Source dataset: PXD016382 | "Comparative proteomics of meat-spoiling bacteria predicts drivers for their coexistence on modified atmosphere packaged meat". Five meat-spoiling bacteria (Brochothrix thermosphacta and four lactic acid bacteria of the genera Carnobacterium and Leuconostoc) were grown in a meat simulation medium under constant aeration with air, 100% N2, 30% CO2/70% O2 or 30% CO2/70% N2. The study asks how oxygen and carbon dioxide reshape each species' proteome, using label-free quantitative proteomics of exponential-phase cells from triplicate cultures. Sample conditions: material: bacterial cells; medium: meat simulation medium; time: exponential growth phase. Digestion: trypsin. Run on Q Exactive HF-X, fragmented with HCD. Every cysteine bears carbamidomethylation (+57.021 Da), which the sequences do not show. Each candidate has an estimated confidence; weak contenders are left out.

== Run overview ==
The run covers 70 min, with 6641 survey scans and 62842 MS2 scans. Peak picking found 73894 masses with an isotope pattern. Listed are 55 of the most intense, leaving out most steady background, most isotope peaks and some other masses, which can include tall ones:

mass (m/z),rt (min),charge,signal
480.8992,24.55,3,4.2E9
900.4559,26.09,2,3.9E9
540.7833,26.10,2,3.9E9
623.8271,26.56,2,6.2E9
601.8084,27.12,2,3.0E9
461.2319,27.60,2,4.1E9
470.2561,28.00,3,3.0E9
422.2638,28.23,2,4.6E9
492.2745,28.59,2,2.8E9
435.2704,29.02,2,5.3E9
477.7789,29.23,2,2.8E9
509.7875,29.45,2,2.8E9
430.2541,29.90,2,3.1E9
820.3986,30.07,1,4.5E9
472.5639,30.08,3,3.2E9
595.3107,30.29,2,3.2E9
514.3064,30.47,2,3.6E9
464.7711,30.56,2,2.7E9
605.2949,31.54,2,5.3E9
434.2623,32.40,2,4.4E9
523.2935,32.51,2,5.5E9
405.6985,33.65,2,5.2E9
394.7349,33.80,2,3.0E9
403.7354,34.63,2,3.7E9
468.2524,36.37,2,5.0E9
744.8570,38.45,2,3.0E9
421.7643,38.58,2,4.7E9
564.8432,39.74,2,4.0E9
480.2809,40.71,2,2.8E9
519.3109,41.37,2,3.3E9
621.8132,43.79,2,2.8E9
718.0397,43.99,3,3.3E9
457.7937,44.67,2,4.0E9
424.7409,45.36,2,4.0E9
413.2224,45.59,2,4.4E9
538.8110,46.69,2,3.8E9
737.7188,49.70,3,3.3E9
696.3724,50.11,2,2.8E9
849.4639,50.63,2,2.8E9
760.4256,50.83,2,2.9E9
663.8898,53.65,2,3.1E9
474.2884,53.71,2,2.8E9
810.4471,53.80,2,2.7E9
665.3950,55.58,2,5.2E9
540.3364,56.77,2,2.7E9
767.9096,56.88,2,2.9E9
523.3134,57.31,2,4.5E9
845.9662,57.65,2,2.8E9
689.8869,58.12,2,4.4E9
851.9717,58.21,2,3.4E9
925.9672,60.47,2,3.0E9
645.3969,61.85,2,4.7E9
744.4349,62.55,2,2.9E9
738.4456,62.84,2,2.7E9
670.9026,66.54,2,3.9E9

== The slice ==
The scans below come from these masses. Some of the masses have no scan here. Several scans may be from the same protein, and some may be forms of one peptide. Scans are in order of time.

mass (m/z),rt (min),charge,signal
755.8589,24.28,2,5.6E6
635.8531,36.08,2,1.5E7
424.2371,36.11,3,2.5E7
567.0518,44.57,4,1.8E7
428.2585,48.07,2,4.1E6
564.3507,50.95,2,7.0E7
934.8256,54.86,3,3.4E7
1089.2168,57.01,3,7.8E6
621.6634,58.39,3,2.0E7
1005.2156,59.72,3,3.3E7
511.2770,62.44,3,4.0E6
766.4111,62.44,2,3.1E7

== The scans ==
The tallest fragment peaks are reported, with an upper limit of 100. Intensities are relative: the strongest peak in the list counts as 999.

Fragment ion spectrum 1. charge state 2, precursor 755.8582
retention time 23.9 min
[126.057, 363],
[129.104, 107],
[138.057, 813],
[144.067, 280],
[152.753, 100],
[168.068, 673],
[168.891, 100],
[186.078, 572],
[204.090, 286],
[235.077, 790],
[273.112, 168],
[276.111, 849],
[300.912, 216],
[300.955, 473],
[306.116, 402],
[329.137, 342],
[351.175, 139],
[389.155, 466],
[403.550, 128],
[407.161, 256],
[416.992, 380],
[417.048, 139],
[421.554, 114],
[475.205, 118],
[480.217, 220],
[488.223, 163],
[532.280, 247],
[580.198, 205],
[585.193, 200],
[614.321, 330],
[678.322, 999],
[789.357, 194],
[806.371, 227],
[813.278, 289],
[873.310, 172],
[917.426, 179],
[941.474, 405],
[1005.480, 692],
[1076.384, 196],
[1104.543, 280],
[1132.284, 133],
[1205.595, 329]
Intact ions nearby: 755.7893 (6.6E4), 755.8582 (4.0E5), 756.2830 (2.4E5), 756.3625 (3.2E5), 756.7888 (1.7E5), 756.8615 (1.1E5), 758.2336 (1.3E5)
Interpreted peaks: none made
Assignment: not identified

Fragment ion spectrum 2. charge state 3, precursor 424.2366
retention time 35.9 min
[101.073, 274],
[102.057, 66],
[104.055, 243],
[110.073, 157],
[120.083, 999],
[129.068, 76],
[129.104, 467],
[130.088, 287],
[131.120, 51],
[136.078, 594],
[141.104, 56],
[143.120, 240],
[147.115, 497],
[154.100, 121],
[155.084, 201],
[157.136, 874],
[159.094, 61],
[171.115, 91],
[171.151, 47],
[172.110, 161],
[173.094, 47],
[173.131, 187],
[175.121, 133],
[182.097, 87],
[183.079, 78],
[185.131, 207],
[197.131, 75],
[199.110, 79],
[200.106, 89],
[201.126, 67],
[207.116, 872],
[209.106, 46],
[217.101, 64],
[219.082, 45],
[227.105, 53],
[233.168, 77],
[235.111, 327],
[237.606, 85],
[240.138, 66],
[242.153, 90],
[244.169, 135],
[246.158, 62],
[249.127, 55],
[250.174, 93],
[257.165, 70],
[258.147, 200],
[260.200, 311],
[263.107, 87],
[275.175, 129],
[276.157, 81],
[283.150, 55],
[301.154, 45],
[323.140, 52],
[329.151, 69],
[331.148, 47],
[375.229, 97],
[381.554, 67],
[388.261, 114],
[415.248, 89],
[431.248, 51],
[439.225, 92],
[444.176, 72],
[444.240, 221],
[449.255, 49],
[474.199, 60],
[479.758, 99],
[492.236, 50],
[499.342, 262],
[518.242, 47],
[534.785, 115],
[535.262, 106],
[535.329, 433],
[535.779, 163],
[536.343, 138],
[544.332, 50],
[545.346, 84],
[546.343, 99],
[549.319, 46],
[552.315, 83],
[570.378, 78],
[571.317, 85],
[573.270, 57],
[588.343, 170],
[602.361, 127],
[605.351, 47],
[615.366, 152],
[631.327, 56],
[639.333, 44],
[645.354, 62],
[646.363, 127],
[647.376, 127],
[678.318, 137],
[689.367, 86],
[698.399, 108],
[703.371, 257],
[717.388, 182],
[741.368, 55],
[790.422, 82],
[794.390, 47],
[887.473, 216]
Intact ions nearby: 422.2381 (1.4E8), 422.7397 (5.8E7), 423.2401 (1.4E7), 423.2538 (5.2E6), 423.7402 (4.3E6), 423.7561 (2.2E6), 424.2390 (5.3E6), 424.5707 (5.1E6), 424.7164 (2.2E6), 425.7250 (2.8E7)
Interpreted peaks: 147.115 (y1+ +K), 276.157 (y2+ +E), 439.225 (y3+ +Y), 552.315 (y4+ +L), 689.367 (y5+ +H), 790.422 (y6+ +T), 887.473 (y7+ +P), 444.240 (y7++), 479.758 (y8++ +A), 185.131 (b2+ +AL), 129.104 (y1-H2O+), 130.088 (y1-NH3+), 258.147 (y2-H2O+), 534.785 (y9-H2O++), 157.136 (a2+), 449.255 (PTHL internal), 741.368 (PTHLYE internal), 101.073 (Imm-Q), 102.057 (Imm-E), 110.073 (Imm-H), 136.078 (Imm-Y)
Assignment: ALQAPTHLYEK, probability 99%

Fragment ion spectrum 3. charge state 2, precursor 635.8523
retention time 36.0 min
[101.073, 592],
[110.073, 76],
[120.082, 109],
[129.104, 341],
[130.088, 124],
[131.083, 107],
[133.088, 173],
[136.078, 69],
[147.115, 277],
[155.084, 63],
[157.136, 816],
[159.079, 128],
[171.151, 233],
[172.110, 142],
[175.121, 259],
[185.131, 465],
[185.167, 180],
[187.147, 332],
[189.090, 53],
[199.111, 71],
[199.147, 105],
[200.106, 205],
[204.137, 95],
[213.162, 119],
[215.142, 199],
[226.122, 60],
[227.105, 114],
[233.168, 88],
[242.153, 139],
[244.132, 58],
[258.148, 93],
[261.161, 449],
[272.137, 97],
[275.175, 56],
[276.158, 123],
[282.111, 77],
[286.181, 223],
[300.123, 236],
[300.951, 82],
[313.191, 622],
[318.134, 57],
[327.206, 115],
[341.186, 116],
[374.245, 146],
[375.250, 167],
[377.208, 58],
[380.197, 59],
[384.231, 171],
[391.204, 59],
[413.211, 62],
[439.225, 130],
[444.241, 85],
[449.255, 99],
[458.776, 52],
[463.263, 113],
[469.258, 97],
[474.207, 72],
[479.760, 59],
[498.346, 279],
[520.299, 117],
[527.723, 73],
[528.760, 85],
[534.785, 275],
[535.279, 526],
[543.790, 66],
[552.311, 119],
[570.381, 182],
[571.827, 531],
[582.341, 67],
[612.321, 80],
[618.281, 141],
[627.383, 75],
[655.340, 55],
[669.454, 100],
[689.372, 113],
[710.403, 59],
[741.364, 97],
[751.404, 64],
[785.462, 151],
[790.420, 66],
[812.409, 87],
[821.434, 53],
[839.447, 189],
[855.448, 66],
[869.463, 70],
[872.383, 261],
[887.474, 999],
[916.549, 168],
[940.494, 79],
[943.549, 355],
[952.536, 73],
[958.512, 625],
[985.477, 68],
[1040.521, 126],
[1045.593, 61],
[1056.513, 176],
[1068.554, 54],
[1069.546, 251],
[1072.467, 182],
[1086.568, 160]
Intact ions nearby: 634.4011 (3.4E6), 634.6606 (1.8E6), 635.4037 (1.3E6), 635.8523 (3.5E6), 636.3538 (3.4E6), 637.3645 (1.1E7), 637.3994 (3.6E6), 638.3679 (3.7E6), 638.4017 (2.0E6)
Same neutral mass as scan 2, in a different charge state and at about the same time. Recurring here: that scan's y2+, y3+, y4+, y5+, y6+, y7+, y7++ and y8++.
Interpreted peaks: 147.115 (y1+ +K), 276.158 (y2+ +E), 439.225 (y3+ +Y), 552.311 (y4+ +L), 689.372 (y5+ +H), 790.420 (y6+ +T), 887.474 (y7+ +P), 444.241 (y7++), 958.512 (y8+ +A), 479.760 (y8++), 1086.568 (y9+ +Q), 543.790 (y9++), 185.131 (b2+ +AL), 313.191 (b3+ +Q), 384.231 (b4+ +A), 129.104 (y1-H2O+), 130.088 (y1-NH3+), 258.148 (y2-H2O+), 535.279 (y4-NH3+), 869.463 (y7-H2O+), 940.494 (y8-H2O+), 1068.554 (y9-H2O+), 1069.546 (y9-NH3+), 534.785 (y9-H2O++), 157.136 (a2+), 449.255 (PTHL internal), 612.321 (PTHLY internal), 741.364 (PTHLYE internal), 101.073 (Imm-Q), 110.073 (Imm-H), 136.078 (Imm-Y)
Assignment: ALQAPTHLYEK, probability 99%

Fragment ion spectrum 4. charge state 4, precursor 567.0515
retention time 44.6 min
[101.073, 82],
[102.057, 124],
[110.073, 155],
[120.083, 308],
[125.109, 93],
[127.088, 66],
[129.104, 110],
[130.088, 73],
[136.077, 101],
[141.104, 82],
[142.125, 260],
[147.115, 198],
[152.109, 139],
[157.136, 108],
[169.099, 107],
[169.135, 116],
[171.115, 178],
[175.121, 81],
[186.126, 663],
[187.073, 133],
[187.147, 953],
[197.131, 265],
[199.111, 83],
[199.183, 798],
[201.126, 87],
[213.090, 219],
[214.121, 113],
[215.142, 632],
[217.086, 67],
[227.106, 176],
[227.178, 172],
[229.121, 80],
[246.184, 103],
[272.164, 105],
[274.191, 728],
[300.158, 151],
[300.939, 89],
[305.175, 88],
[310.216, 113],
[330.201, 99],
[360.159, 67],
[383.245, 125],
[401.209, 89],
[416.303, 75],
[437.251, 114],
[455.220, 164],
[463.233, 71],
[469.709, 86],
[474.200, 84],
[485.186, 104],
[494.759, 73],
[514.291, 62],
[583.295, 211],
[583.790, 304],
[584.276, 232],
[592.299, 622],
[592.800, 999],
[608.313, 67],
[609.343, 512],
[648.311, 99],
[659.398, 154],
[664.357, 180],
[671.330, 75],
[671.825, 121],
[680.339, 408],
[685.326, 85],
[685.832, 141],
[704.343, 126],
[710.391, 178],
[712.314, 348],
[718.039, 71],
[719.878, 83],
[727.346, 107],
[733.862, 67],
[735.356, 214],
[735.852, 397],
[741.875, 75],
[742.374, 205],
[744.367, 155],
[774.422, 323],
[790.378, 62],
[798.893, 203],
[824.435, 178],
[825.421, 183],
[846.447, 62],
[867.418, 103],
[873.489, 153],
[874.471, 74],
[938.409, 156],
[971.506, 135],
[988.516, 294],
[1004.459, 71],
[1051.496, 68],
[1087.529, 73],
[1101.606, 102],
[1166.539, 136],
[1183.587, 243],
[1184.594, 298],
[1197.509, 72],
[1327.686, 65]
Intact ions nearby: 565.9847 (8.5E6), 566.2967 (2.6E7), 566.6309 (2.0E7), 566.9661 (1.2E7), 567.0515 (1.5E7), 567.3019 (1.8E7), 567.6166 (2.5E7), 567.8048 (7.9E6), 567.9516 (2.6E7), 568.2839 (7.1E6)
Interpreted peaks: 147.115 (y1+ +K), 152.109 (y2++ +R), 416.303 (y3+ +I), 659.398 (y5+ +NE), 330.201 (y5++), 774.422 (y6+ +D), 873.489 (y7+ +V), 437.251 (y7++), 988.516 (y8+ +D), 494.759 (y8++), 1101.606 (y9+ +I), 1327.686 (y11+ +PE), 664.357 (y11++), 846.447 (y14++ +HVQ), 608.313 (y15+++ +M), 680.339 (y17+++ +SE), 718.039 (y18+++ +I), 227.178 (b2+ +II), 129.104 (y1-H2O+), 130.088 (y1-NH3+), 971.506 (y8-NH3+), 719.878 (y12-NH3++), 199.183 (a2+), 101.073 (Imm-Q), 102.057 (Imm-E), 110.073 (Imm-H)
Assignment: IISEMHVQPEIDVDNEIRK, probability 99%
Likely interfering peptide: LTLGEPDFNTPEHVK [z=3] - 215.142 (b2+), 246.184 (y2+), 383.245 (y3+), 514.291 (b5+), 609.343 (y5+), 710.391 (y6+), 824.435 (y7+), 1183.587 (y10+)

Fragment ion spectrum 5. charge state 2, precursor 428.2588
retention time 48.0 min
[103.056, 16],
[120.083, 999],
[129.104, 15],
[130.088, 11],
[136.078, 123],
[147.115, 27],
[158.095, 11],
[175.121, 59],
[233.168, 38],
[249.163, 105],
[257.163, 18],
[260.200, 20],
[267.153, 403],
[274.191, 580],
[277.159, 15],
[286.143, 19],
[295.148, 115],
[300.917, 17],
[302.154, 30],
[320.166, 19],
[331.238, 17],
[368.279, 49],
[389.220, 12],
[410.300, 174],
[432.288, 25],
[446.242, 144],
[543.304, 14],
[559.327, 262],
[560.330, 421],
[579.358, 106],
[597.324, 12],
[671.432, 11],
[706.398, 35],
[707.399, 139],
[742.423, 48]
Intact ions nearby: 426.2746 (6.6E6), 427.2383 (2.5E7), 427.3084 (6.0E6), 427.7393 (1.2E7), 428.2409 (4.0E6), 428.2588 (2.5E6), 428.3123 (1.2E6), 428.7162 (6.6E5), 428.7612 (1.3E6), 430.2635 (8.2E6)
Interpreted peaks: 147.115 (y1+ +K), 260.200 (y2+ +L), 331.238 (y3+ +A), 432.288 (y4+ +T), 579.358 (y5+ +F), 742.423 (y6+ +Y), 277.159 (b2+ +LY), 129.104 (y1-H2O+), 130.088 (y1-NH3+), 249.163 (a2+), 302.154 (FTA-H2O internal), 320.166 (FTA internal), 120.083 (Imm-F), 136.078 (Imm-Y)
Assignment: LYFTALK, probability 99%

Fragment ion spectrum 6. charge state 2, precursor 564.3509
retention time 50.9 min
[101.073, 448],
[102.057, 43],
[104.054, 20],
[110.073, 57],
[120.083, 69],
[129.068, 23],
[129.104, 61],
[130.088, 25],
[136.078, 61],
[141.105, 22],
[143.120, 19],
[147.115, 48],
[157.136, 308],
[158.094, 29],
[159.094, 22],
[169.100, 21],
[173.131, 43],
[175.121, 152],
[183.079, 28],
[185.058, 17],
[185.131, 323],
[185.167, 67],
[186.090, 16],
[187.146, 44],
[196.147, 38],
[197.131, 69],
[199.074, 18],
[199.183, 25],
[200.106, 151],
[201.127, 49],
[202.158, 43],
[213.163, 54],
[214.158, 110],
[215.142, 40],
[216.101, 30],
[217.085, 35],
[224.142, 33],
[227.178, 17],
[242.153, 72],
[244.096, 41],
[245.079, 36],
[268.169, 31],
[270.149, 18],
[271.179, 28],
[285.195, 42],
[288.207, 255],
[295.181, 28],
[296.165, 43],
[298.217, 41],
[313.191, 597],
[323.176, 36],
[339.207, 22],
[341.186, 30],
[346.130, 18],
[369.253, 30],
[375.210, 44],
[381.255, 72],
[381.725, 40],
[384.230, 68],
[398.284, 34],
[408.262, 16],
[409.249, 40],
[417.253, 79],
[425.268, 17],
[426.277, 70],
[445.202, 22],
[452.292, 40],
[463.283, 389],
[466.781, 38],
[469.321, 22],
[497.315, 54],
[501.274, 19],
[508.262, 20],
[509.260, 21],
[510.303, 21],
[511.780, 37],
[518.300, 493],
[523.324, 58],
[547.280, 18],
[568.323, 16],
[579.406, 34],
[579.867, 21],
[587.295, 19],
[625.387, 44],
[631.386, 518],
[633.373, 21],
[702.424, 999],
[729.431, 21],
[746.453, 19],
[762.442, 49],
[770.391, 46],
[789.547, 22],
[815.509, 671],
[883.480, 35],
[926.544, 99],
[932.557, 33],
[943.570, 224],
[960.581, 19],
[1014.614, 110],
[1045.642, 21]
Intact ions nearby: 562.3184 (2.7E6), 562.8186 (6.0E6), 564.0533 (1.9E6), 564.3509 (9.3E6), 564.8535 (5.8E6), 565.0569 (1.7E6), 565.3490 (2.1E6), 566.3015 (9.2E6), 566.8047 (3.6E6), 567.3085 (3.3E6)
Interpreted peaks: 175.121 (y1+ +R), 288.207 (y2+ +L), 417.253 (y3+ +E), 518.300 (y4+ +T), 631.386 (y5+ +I), 702.424 (y6+ +A), 815.509 (y7+ +L), 943.570 (y8+ +Q), 1014.614 (y9+ +A), 185.131 (b2+ +LA), 313.191 (b3+ +Q), 426.277 (b4+ +L), 497.315 (b5+ +A), 158.094 (y1-NH3+), 271.179 (y2-NH3+), 501.274 (y4-NH3+), 926.544 (y8-NH3+), 463.283 (y8-H2O++), 295.181 (b3-H2O+), 296.165 (b3-NH3+), 408.262 (b4-H2O+), 409.249 (b4-NH3+), 157.136 (a2+), 285.195 (a3+), 398.284 (a4+), 469.321 (a5+), 187.146 (IT-CO internal), 197.131 (IT-H2O internal), 200.106 (AQ internal), 214.158 (QL-CO internal), 215.142 (IT internal), 242.153 (QL internal), 298.217 (LAI internal), 384.230 (AQLA internal), 101.073 (Imm-Q), 102.057 (Imm-E)
Assignment: LAQLAITELR, probability 99%

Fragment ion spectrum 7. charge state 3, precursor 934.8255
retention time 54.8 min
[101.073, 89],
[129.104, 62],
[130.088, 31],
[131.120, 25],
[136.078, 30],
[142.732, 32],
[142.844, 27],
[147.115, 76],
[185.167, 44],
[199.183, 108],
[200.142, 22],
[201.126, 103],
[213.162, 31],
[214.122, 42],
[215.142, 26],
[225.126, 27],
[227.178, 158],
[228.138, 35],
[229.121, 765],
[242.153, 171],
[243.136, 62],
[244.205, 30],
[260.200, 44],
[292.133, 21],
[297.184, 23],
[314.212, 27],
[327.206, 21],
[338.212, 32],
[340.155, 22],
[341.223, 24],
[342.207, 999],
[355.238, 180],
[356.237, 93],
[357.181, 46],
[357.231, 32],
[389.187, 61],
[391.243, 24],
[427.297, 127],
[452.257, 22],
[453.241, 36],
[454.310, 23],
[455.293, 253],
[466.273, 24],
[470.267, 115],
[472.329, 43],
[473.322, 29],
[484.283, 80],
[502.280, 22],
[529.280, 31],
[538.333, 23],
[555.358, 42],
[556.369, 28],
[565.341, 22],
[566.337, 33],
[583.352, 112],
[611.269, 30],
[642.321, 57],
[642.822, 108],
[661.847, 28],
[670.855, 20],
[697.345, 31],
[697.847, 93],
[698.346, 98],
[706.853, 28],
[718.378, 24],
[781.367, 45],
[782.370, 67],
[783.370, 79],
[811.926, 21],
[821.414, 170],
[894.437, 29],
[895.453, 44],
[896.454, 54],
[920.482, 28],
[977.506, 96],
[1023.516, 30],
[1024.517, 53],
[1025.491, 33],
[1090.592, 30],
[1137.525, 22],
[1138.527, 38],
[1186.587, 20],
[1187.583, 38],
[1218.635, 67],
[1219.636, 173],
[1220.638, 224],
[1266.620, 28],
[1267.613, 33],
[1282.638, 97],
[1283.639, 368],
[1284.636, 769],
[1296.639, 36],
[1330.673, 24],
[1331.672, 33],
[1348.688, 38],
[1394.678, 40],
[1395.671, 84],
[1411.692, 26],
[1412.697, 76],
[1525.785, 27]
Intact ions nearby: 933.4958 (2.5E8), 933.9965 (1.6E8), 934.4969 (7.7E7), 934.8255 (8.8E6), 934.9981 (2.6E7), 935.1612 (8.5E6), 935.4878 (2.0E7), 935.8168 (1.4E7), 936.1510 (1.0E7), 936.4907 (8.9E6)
Interpreted peaks: 147.115 (y1+ +K), 611.269 (y5+), 821.414 (y7+ +PI), 920.482 (y8+ +V), 977.506 (y9+ +G), 1090.592 (y10+ +I), 1219.636 (y11+ +E), 1348.688 (y12+ +E), 214.122 (b2+ +VN), 327.206 (b3+ +I), 670.855 (b13++), 129.104 (y1-H2O+), 130.088 (y1-NH3+), 1330.673 (y12-H2O+), 661.847 (b13-H2O++), 101.073 (Imm-Q), 1220.638 (y11+ isotope), 1331.672 (y12-H2O+ isotope)
Assignment: VNIKPATDANSQTLEEIGVPISDFDK selected as M+1, probability 90%

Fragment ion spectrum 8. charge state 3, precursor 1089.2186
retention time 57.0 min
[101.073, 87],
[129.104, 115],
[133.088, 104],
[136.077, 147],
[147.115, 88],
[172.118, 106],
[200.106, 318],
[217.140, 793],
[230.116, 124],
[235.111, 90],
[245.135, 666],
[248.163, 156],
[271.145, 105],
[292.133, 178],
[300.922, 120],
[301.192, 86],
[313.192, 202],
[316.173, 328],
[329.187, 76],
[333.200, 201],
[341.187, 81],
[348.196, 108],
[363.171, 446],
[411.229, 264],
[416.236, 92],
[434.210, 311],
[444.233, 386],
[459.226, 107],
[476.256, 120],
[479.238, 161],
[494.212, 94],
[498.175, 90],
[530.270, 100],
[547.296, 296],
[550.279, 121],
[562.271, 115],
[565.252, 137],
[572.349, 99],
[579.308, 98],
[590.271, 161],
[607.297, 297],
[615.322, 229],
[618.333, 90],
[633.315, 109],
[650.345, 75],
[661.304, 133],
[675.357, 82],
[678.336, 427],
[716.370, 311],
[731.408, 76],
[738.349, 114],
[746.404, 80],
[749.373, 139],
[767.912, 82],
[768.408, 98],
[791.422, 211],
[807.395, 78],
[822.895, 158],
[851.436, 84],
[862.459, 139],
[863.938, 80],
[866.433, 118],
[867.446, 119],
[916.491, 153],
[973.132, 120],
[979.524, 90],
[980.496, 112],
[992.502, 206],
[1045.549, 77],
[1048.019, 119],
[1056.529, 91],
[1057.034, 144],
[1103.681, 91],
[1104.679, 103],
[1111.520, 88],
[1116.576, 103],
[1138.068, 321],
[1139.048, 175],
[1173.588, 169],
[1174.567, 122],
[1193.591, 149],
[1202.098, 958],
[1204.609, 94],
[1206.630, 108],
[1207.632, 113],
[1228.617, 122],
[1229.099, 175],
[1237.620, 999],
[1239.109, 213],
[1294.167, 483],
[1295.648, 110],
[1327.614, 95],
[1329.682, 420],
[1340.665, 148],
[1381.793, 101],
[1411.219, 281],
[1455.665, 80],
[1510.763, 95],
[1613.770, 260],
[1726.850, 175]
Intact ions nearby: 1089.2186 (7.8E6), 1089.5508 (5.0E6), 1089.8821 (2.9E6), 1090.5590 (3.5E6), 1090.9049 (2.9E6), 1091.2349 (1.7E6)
Interpreted peaks: 147.115 (y1+ +K), 248.163 (y2+ +T), 411.229 (y3+ +Y), 615.322 (y5+ +GF), 716.370 (y6+ +T), 916.491 (y8+ +SI), 1116.576 (y10+ +AE), 1340.665 (y12+ +HS), 1613.770 (y15+ +GTD), 1726.850 (y16+ +L), 992.502 (y19++ +GTV), 1056.529 (y20++ +Q), 1138.068 (y21++ +Y), 1173.588 (y22++ +A), 1202.098 (y23++ +G), 1237.620 (y24++ +A), 1329.682 (y26++ +AI), 1411.219 (y27++ +Y), 1510.763 (y29++ +AQ), 245.135 (b2+ +MI), 316.173 (b3+ +A), 444.233 (b4+ +Q), 607.297 (b5+ +Y), 678.336 (b6+ +A), 791.422 (b7+ +I), 862.459 (b8+ +A), 129.104 (y1-H2O+), 550.279 (y10-NH3++), 1048.019 (y20-NH3++), 1228.617 (y24-H2O++), 1229.099 (y24-NH3++), 590.271 (b5-NH3+), 661.304 (b6-NH3+), 217.140 (a2+), 416.236 (a4+), 650.345 (a6+), 200.106 (AQ internal), 235.111 (YA internal), 292.133 (QY internal), 313.192 (IAQ internal), 348.196 (YAI internal), 363.171 (AQY internal), 434.210 (AQYA internal), 476.256 (IAQY internal), 101.073 (Imm-Q), 136.077 (Imm-Y), 1057.034 (y20++ isotope)
Assignment: MIAQYAIAGAYQGTVLGTDHSAESITGFYTK selected as M+1, probability 99%

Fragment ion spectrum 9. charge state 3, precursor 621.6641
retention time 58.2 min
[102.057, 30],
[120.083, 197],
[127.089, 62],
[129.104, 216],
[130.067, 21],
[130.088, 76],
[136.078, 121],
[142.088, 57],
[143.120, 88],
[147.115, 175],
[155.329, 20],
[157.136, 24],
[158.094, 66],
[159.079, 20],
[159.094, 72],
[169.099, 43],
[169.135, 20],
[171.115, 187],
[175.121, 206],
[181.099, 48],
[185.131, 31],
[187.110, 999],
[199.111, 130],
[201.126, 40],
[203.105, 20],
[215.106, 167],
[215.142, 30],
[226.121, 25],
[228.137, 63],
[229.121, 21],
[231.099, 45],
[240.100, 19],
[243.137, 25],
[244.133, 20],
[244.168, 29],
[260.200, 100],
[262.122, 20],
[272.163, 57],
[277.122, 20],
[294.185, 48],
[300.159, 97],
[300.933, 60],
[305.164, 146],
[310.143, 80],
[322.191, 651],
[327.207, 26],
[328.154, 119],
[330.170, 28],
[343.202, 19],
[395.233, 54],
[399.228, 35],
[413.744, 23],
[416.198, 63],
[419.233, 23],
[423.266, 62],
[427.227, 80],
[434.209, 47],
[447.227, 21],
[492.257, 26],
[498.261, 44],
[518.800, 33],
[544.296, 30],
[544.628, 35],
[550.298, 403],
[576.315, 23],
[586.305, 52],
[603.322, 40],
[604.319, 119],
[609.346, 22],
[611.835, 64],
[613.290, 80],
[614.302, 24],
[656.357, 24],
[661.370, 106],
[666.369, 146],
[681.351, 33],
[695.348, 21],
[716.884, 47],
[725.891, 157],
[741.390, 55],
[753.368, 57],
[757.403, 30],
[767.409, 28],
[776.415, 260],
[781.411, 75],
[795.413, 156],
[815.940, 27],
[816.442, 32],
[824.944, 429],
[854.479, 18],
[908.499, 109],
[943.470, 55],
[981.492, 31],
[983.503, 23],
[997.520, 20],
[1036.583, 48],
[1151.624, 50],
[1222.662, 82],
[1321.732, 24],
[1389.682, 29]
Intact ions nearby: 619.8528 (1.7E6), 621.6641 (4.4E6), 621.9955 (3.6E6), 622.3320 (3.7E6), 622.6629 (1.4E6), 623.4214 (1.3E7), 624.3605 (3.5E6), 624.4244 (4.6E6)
Interpreted peaks: 147.115 (y1+ +K), 260.200 (y2+ +L), 423.266 (y3+ +Y), 609.346 (y4+ +W), 666.369 (y5+ +G), 795.413 (y6+ +E), 908.499 (y7+ +I), 518.800 (y8++ +K), 1151.624 (y9+ +D), 576.315 (y9++), 1222.662 (y10+ +A), 611.835 (y10++), 1321.732 (y11+ +V), 661.370 (y11++), 725.891 (y12++ +E), 776.415 (y13++ +T), 824.944 (y14++ +P), 550.298 (y14+++), 215.106 (b2+ +DV), 129.104 (y1-H2O+), 130.088 (y1-NH3+), 603.322 (y10-NH3++), 716.884 (y12-H2O++), 767.409 (y13-H2O++), 815.940 (y14-H2O++), 187.110 (a2+), 143.120 (VA-CO internal), 171.115 (VA internal), 181.099 (PT-H2O internal), 199.111 (PT internal), 201.126 (EV-CO internal), 203.105 (TE-CO internal), 215.142 (IE-CO internal), 229.121 (EV internal), 231.099 (TE internal), 243.137 (IE internal), 244.133 (DK internal), 300.159 (EVA internal), 310.143 (PTE-H2O internal), 328.154 (PTE internal), 330.170 (TEV internal), 427.227 (VPTE internal), 498.261 (PTEVA internal), 613.290 (PTEVAD internal), 102.057 (Imm-E), 136.078 (Imm-Y), 159.094 (Imm-W), 816.442 (y14-H2O++ isotope)
Assignment: DVPTEVADKIEGWYLK, probability 99%

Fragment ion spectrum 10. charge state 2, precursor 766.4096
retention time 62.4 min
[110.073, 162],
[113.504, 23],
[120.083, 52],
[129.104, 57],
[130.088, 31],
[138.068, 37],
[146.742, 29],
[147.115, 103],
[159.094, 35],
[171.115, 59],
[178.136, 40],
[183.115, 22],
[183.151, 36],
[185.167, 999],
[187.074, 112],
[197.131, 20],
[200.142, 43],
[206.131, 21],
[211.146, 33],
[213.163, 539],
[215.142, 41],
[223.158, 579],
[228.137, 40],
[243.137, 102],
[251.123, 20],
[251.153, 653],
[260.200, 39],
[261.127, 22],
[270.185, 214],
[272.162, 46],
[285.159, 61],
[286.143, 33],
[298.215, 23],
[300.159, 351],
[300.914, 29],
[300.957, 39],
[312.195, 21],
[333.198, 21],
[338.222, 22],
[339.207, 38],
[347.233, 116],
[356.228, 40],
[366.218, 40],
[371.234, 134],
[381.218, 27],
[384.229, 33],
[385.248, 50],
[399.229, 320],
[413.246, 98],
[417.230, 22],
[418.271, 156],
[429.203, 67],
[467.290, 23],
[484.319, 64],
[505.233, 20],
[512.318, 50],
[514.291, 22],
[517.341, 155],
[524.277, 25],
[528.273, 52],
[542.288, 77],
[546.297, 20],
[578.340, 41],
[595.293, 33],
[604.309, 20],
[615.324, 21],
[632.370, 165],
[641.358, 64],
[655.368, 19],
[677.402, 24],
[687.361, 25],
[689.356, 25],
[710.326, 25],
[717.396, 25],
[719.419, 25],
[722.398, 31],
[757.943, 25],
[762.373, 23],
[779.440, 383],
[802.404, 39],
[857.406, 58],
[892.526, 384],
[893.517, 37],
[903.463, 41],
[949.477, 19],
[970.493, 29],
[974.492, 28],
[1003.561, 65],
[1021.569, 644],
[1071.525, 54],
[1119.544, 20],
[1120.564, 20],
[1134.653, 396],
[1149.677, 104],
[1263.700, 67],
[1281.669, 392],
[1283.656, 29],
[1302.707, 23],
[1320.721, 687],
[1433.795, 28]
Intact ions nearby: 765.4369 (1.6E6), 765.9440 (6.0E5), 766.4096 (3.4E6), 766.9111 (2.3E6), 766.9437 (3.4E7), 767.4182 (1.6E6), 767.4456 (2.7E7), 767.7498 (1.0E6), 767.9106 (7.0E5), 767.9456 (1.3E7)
Interpreted peaks: 147.115 (y1+ +K), 333.198 (y2+ +W), 595.293 (y4+ +DF), 710.326 (y5+ +D), 857.406 (y6+ +F), 429.203 (y6++), 970.493 (y7+ +I), 1071.525 (y8+ +T), 1281.669 (y10+ +PI), 251.153 (b2+ +HL), 338.222 (b6++), 129.104 (y1-H2O+), 130.088 (y1-NH3+), 689.356 (y11-NH3++), 223.158 (a2+), 312.195 (PIT internal), 110.073 (Imm-H), 120.083 (Imm-F), 159.094 (Imm-W)
Assignment: HLPITIFDDFWK, probability 99%
Likely interfering peptide: VLGEIELFDVASIK [z=2] - 213.163 (b2+), 260.200 (y2+), 270.185 (b3+), 347.233 (y3+), 399.229 (b4+), 418.271 (y4+), 512.318 (b5+), 517.341 (y5+), 632.370 (y6+), 641.358 (b6+), 779.440 (y7+), 892.526 (y8+), 1021.569 (y9+), 1134.653 (y10+), 1263.700 (y11+), 1320.721 (y12+)

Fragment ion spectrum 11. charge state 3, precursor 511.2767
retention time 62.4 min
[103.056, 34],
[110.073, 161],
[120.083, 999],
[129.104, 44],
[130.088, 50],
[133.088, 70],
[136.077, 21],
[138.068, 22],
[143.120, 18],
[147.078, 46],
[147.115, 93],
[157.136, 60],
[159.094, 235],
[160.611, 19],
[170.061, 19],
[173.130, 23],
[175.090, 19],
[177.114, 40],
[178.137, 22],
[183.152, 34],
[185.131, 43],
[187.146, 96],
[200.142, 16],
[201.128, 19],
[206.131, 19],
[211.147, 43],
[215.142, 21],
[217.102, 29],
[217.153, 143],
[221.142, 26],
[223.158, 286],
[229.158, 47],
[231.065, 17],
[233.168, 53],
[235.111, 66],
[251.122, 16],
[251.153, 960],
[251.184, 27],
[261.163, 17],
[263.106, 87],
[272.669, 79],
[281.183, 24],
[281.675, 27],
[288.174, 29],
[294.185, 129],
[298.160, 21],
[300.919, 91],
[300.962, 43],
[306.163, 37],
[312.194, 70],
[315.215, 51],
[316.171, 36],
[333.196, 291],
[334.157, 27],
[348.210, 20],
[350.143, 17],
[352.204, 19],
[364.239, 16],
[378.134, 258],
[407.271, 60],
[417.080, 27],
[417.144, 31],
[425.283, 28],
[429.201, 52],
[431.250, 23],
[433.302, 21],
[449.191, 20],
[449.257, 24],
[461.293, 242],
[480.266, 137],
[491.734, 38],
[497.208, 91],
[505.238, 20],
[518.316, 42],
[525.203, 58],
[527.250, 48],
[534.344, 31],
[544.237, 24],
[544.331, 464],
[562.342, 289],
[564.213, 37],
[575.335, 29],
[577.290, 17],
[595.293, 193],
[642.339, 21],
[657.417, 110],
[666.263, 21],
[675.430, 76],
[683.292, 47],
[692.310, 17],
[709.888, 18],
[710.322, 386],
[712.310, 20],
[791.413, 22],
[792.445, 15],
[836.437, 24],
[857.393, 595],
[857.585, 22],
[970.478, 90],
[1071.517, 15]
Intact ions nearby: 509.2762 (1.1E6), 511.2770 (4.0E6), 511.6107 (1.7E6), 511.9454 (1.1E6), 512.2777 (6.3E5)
The same neutral mass as scan 10, at another charge and at about the same time. Shared peaks include scan 10's b2+, y1+, y2+, y4+, y5+, y6+, y6++ and y7+.
Interpreted peaks: 147.115 (y1+ +K), 333.196 (y2+ +W), 480.266 (y3+ +F), 595.293 (y4+ +D), 710.322 (y5+ +D), 857.393 (y6+ +F), 429.201 (y6++), 970.478 (y7+ +I), 251.153 (b2+ +HL), 348.210 (b3+ +P), 461.293 (b4+ +I), 562.342 (b5+ +T), 281.675 (b5++), 675.430 (b6+ +I), 129.104 (y1-H2O+), 130.088 (y1-NH3+), 316.171 (y2-NH3+), 577.290 (y4-H2O+), 692.310 (y5-H2O+), 544.331 (b5-H2O+), 272.669 (b5-H2O++), 657.417 (b6-H2O+), 223.158 (a2+), 534.344 (a5+), 183.152 (LP-CO internal), 187.146 (IT-CO internal), 211.147 (LP internal), 215.142 (IT internal), 231.065 (DD internal), 233.168 (IF-CO internal), 235.111 (FD-CO internal), 261.163 (IF internal), 263.106 (FD internal), 294.185 (PIT-H2O internal), 306.163 (FW-CO internal), 312.194 (PIT internal), 334.157 (FW internal), 378.134 (FDD internal), 425.283 (LPIT internal), 449.191 (DFW internal), 525.203 (FDDF internal), 564.213 (DDFW internal), 110.073 (Imm-H), 120.083 (Imm-F), 159.094 (Imm-W)
Assignment: HLPITIFDDFWK, probability 99%

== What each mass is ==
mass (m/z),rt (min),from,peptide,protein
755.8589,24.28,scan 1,no label,-
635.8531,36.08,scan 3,ALQAPTHLYEK,nadE
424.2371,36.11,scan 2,ALQAPTHLYEK,nadE
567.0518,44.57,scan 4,IISEMHVQPEIDVDNEIRK,nadE
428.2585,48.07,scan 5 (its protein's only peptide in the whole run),LYFTALK,Transport permease protein (A0AAW9JUF4) (rests on one peptide)
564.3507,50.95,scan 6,LAQLAITELR,nadE
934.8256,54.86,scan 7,VNIKPATDANSQTLEEIGVPISDFDK selected as M+1,nadE
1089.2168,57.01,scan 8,MIAQYAIAGAYQGTVLGTDHSAESITGFYTK selected as M+1,nadE
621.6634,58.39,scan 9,DVPTEVADKIEGWYLK,nadE
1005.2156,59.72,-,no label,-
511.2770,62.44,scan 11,HLPITIFDDFWK,nadE
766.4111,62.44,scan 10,HLPITIFDDFWK,nadE

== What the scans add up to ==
- Scans 2, 3, 4, 6, 7, 8, 9, 10 and 11: 7 peptides of NH(3)-dependent NAD(+) synthetase (nadE, A0AAW9K926). These scans cover residues 8-26, 60-69, 110-135, 144-174, 199-209, 243-258 and 264-275 of its 275 residues.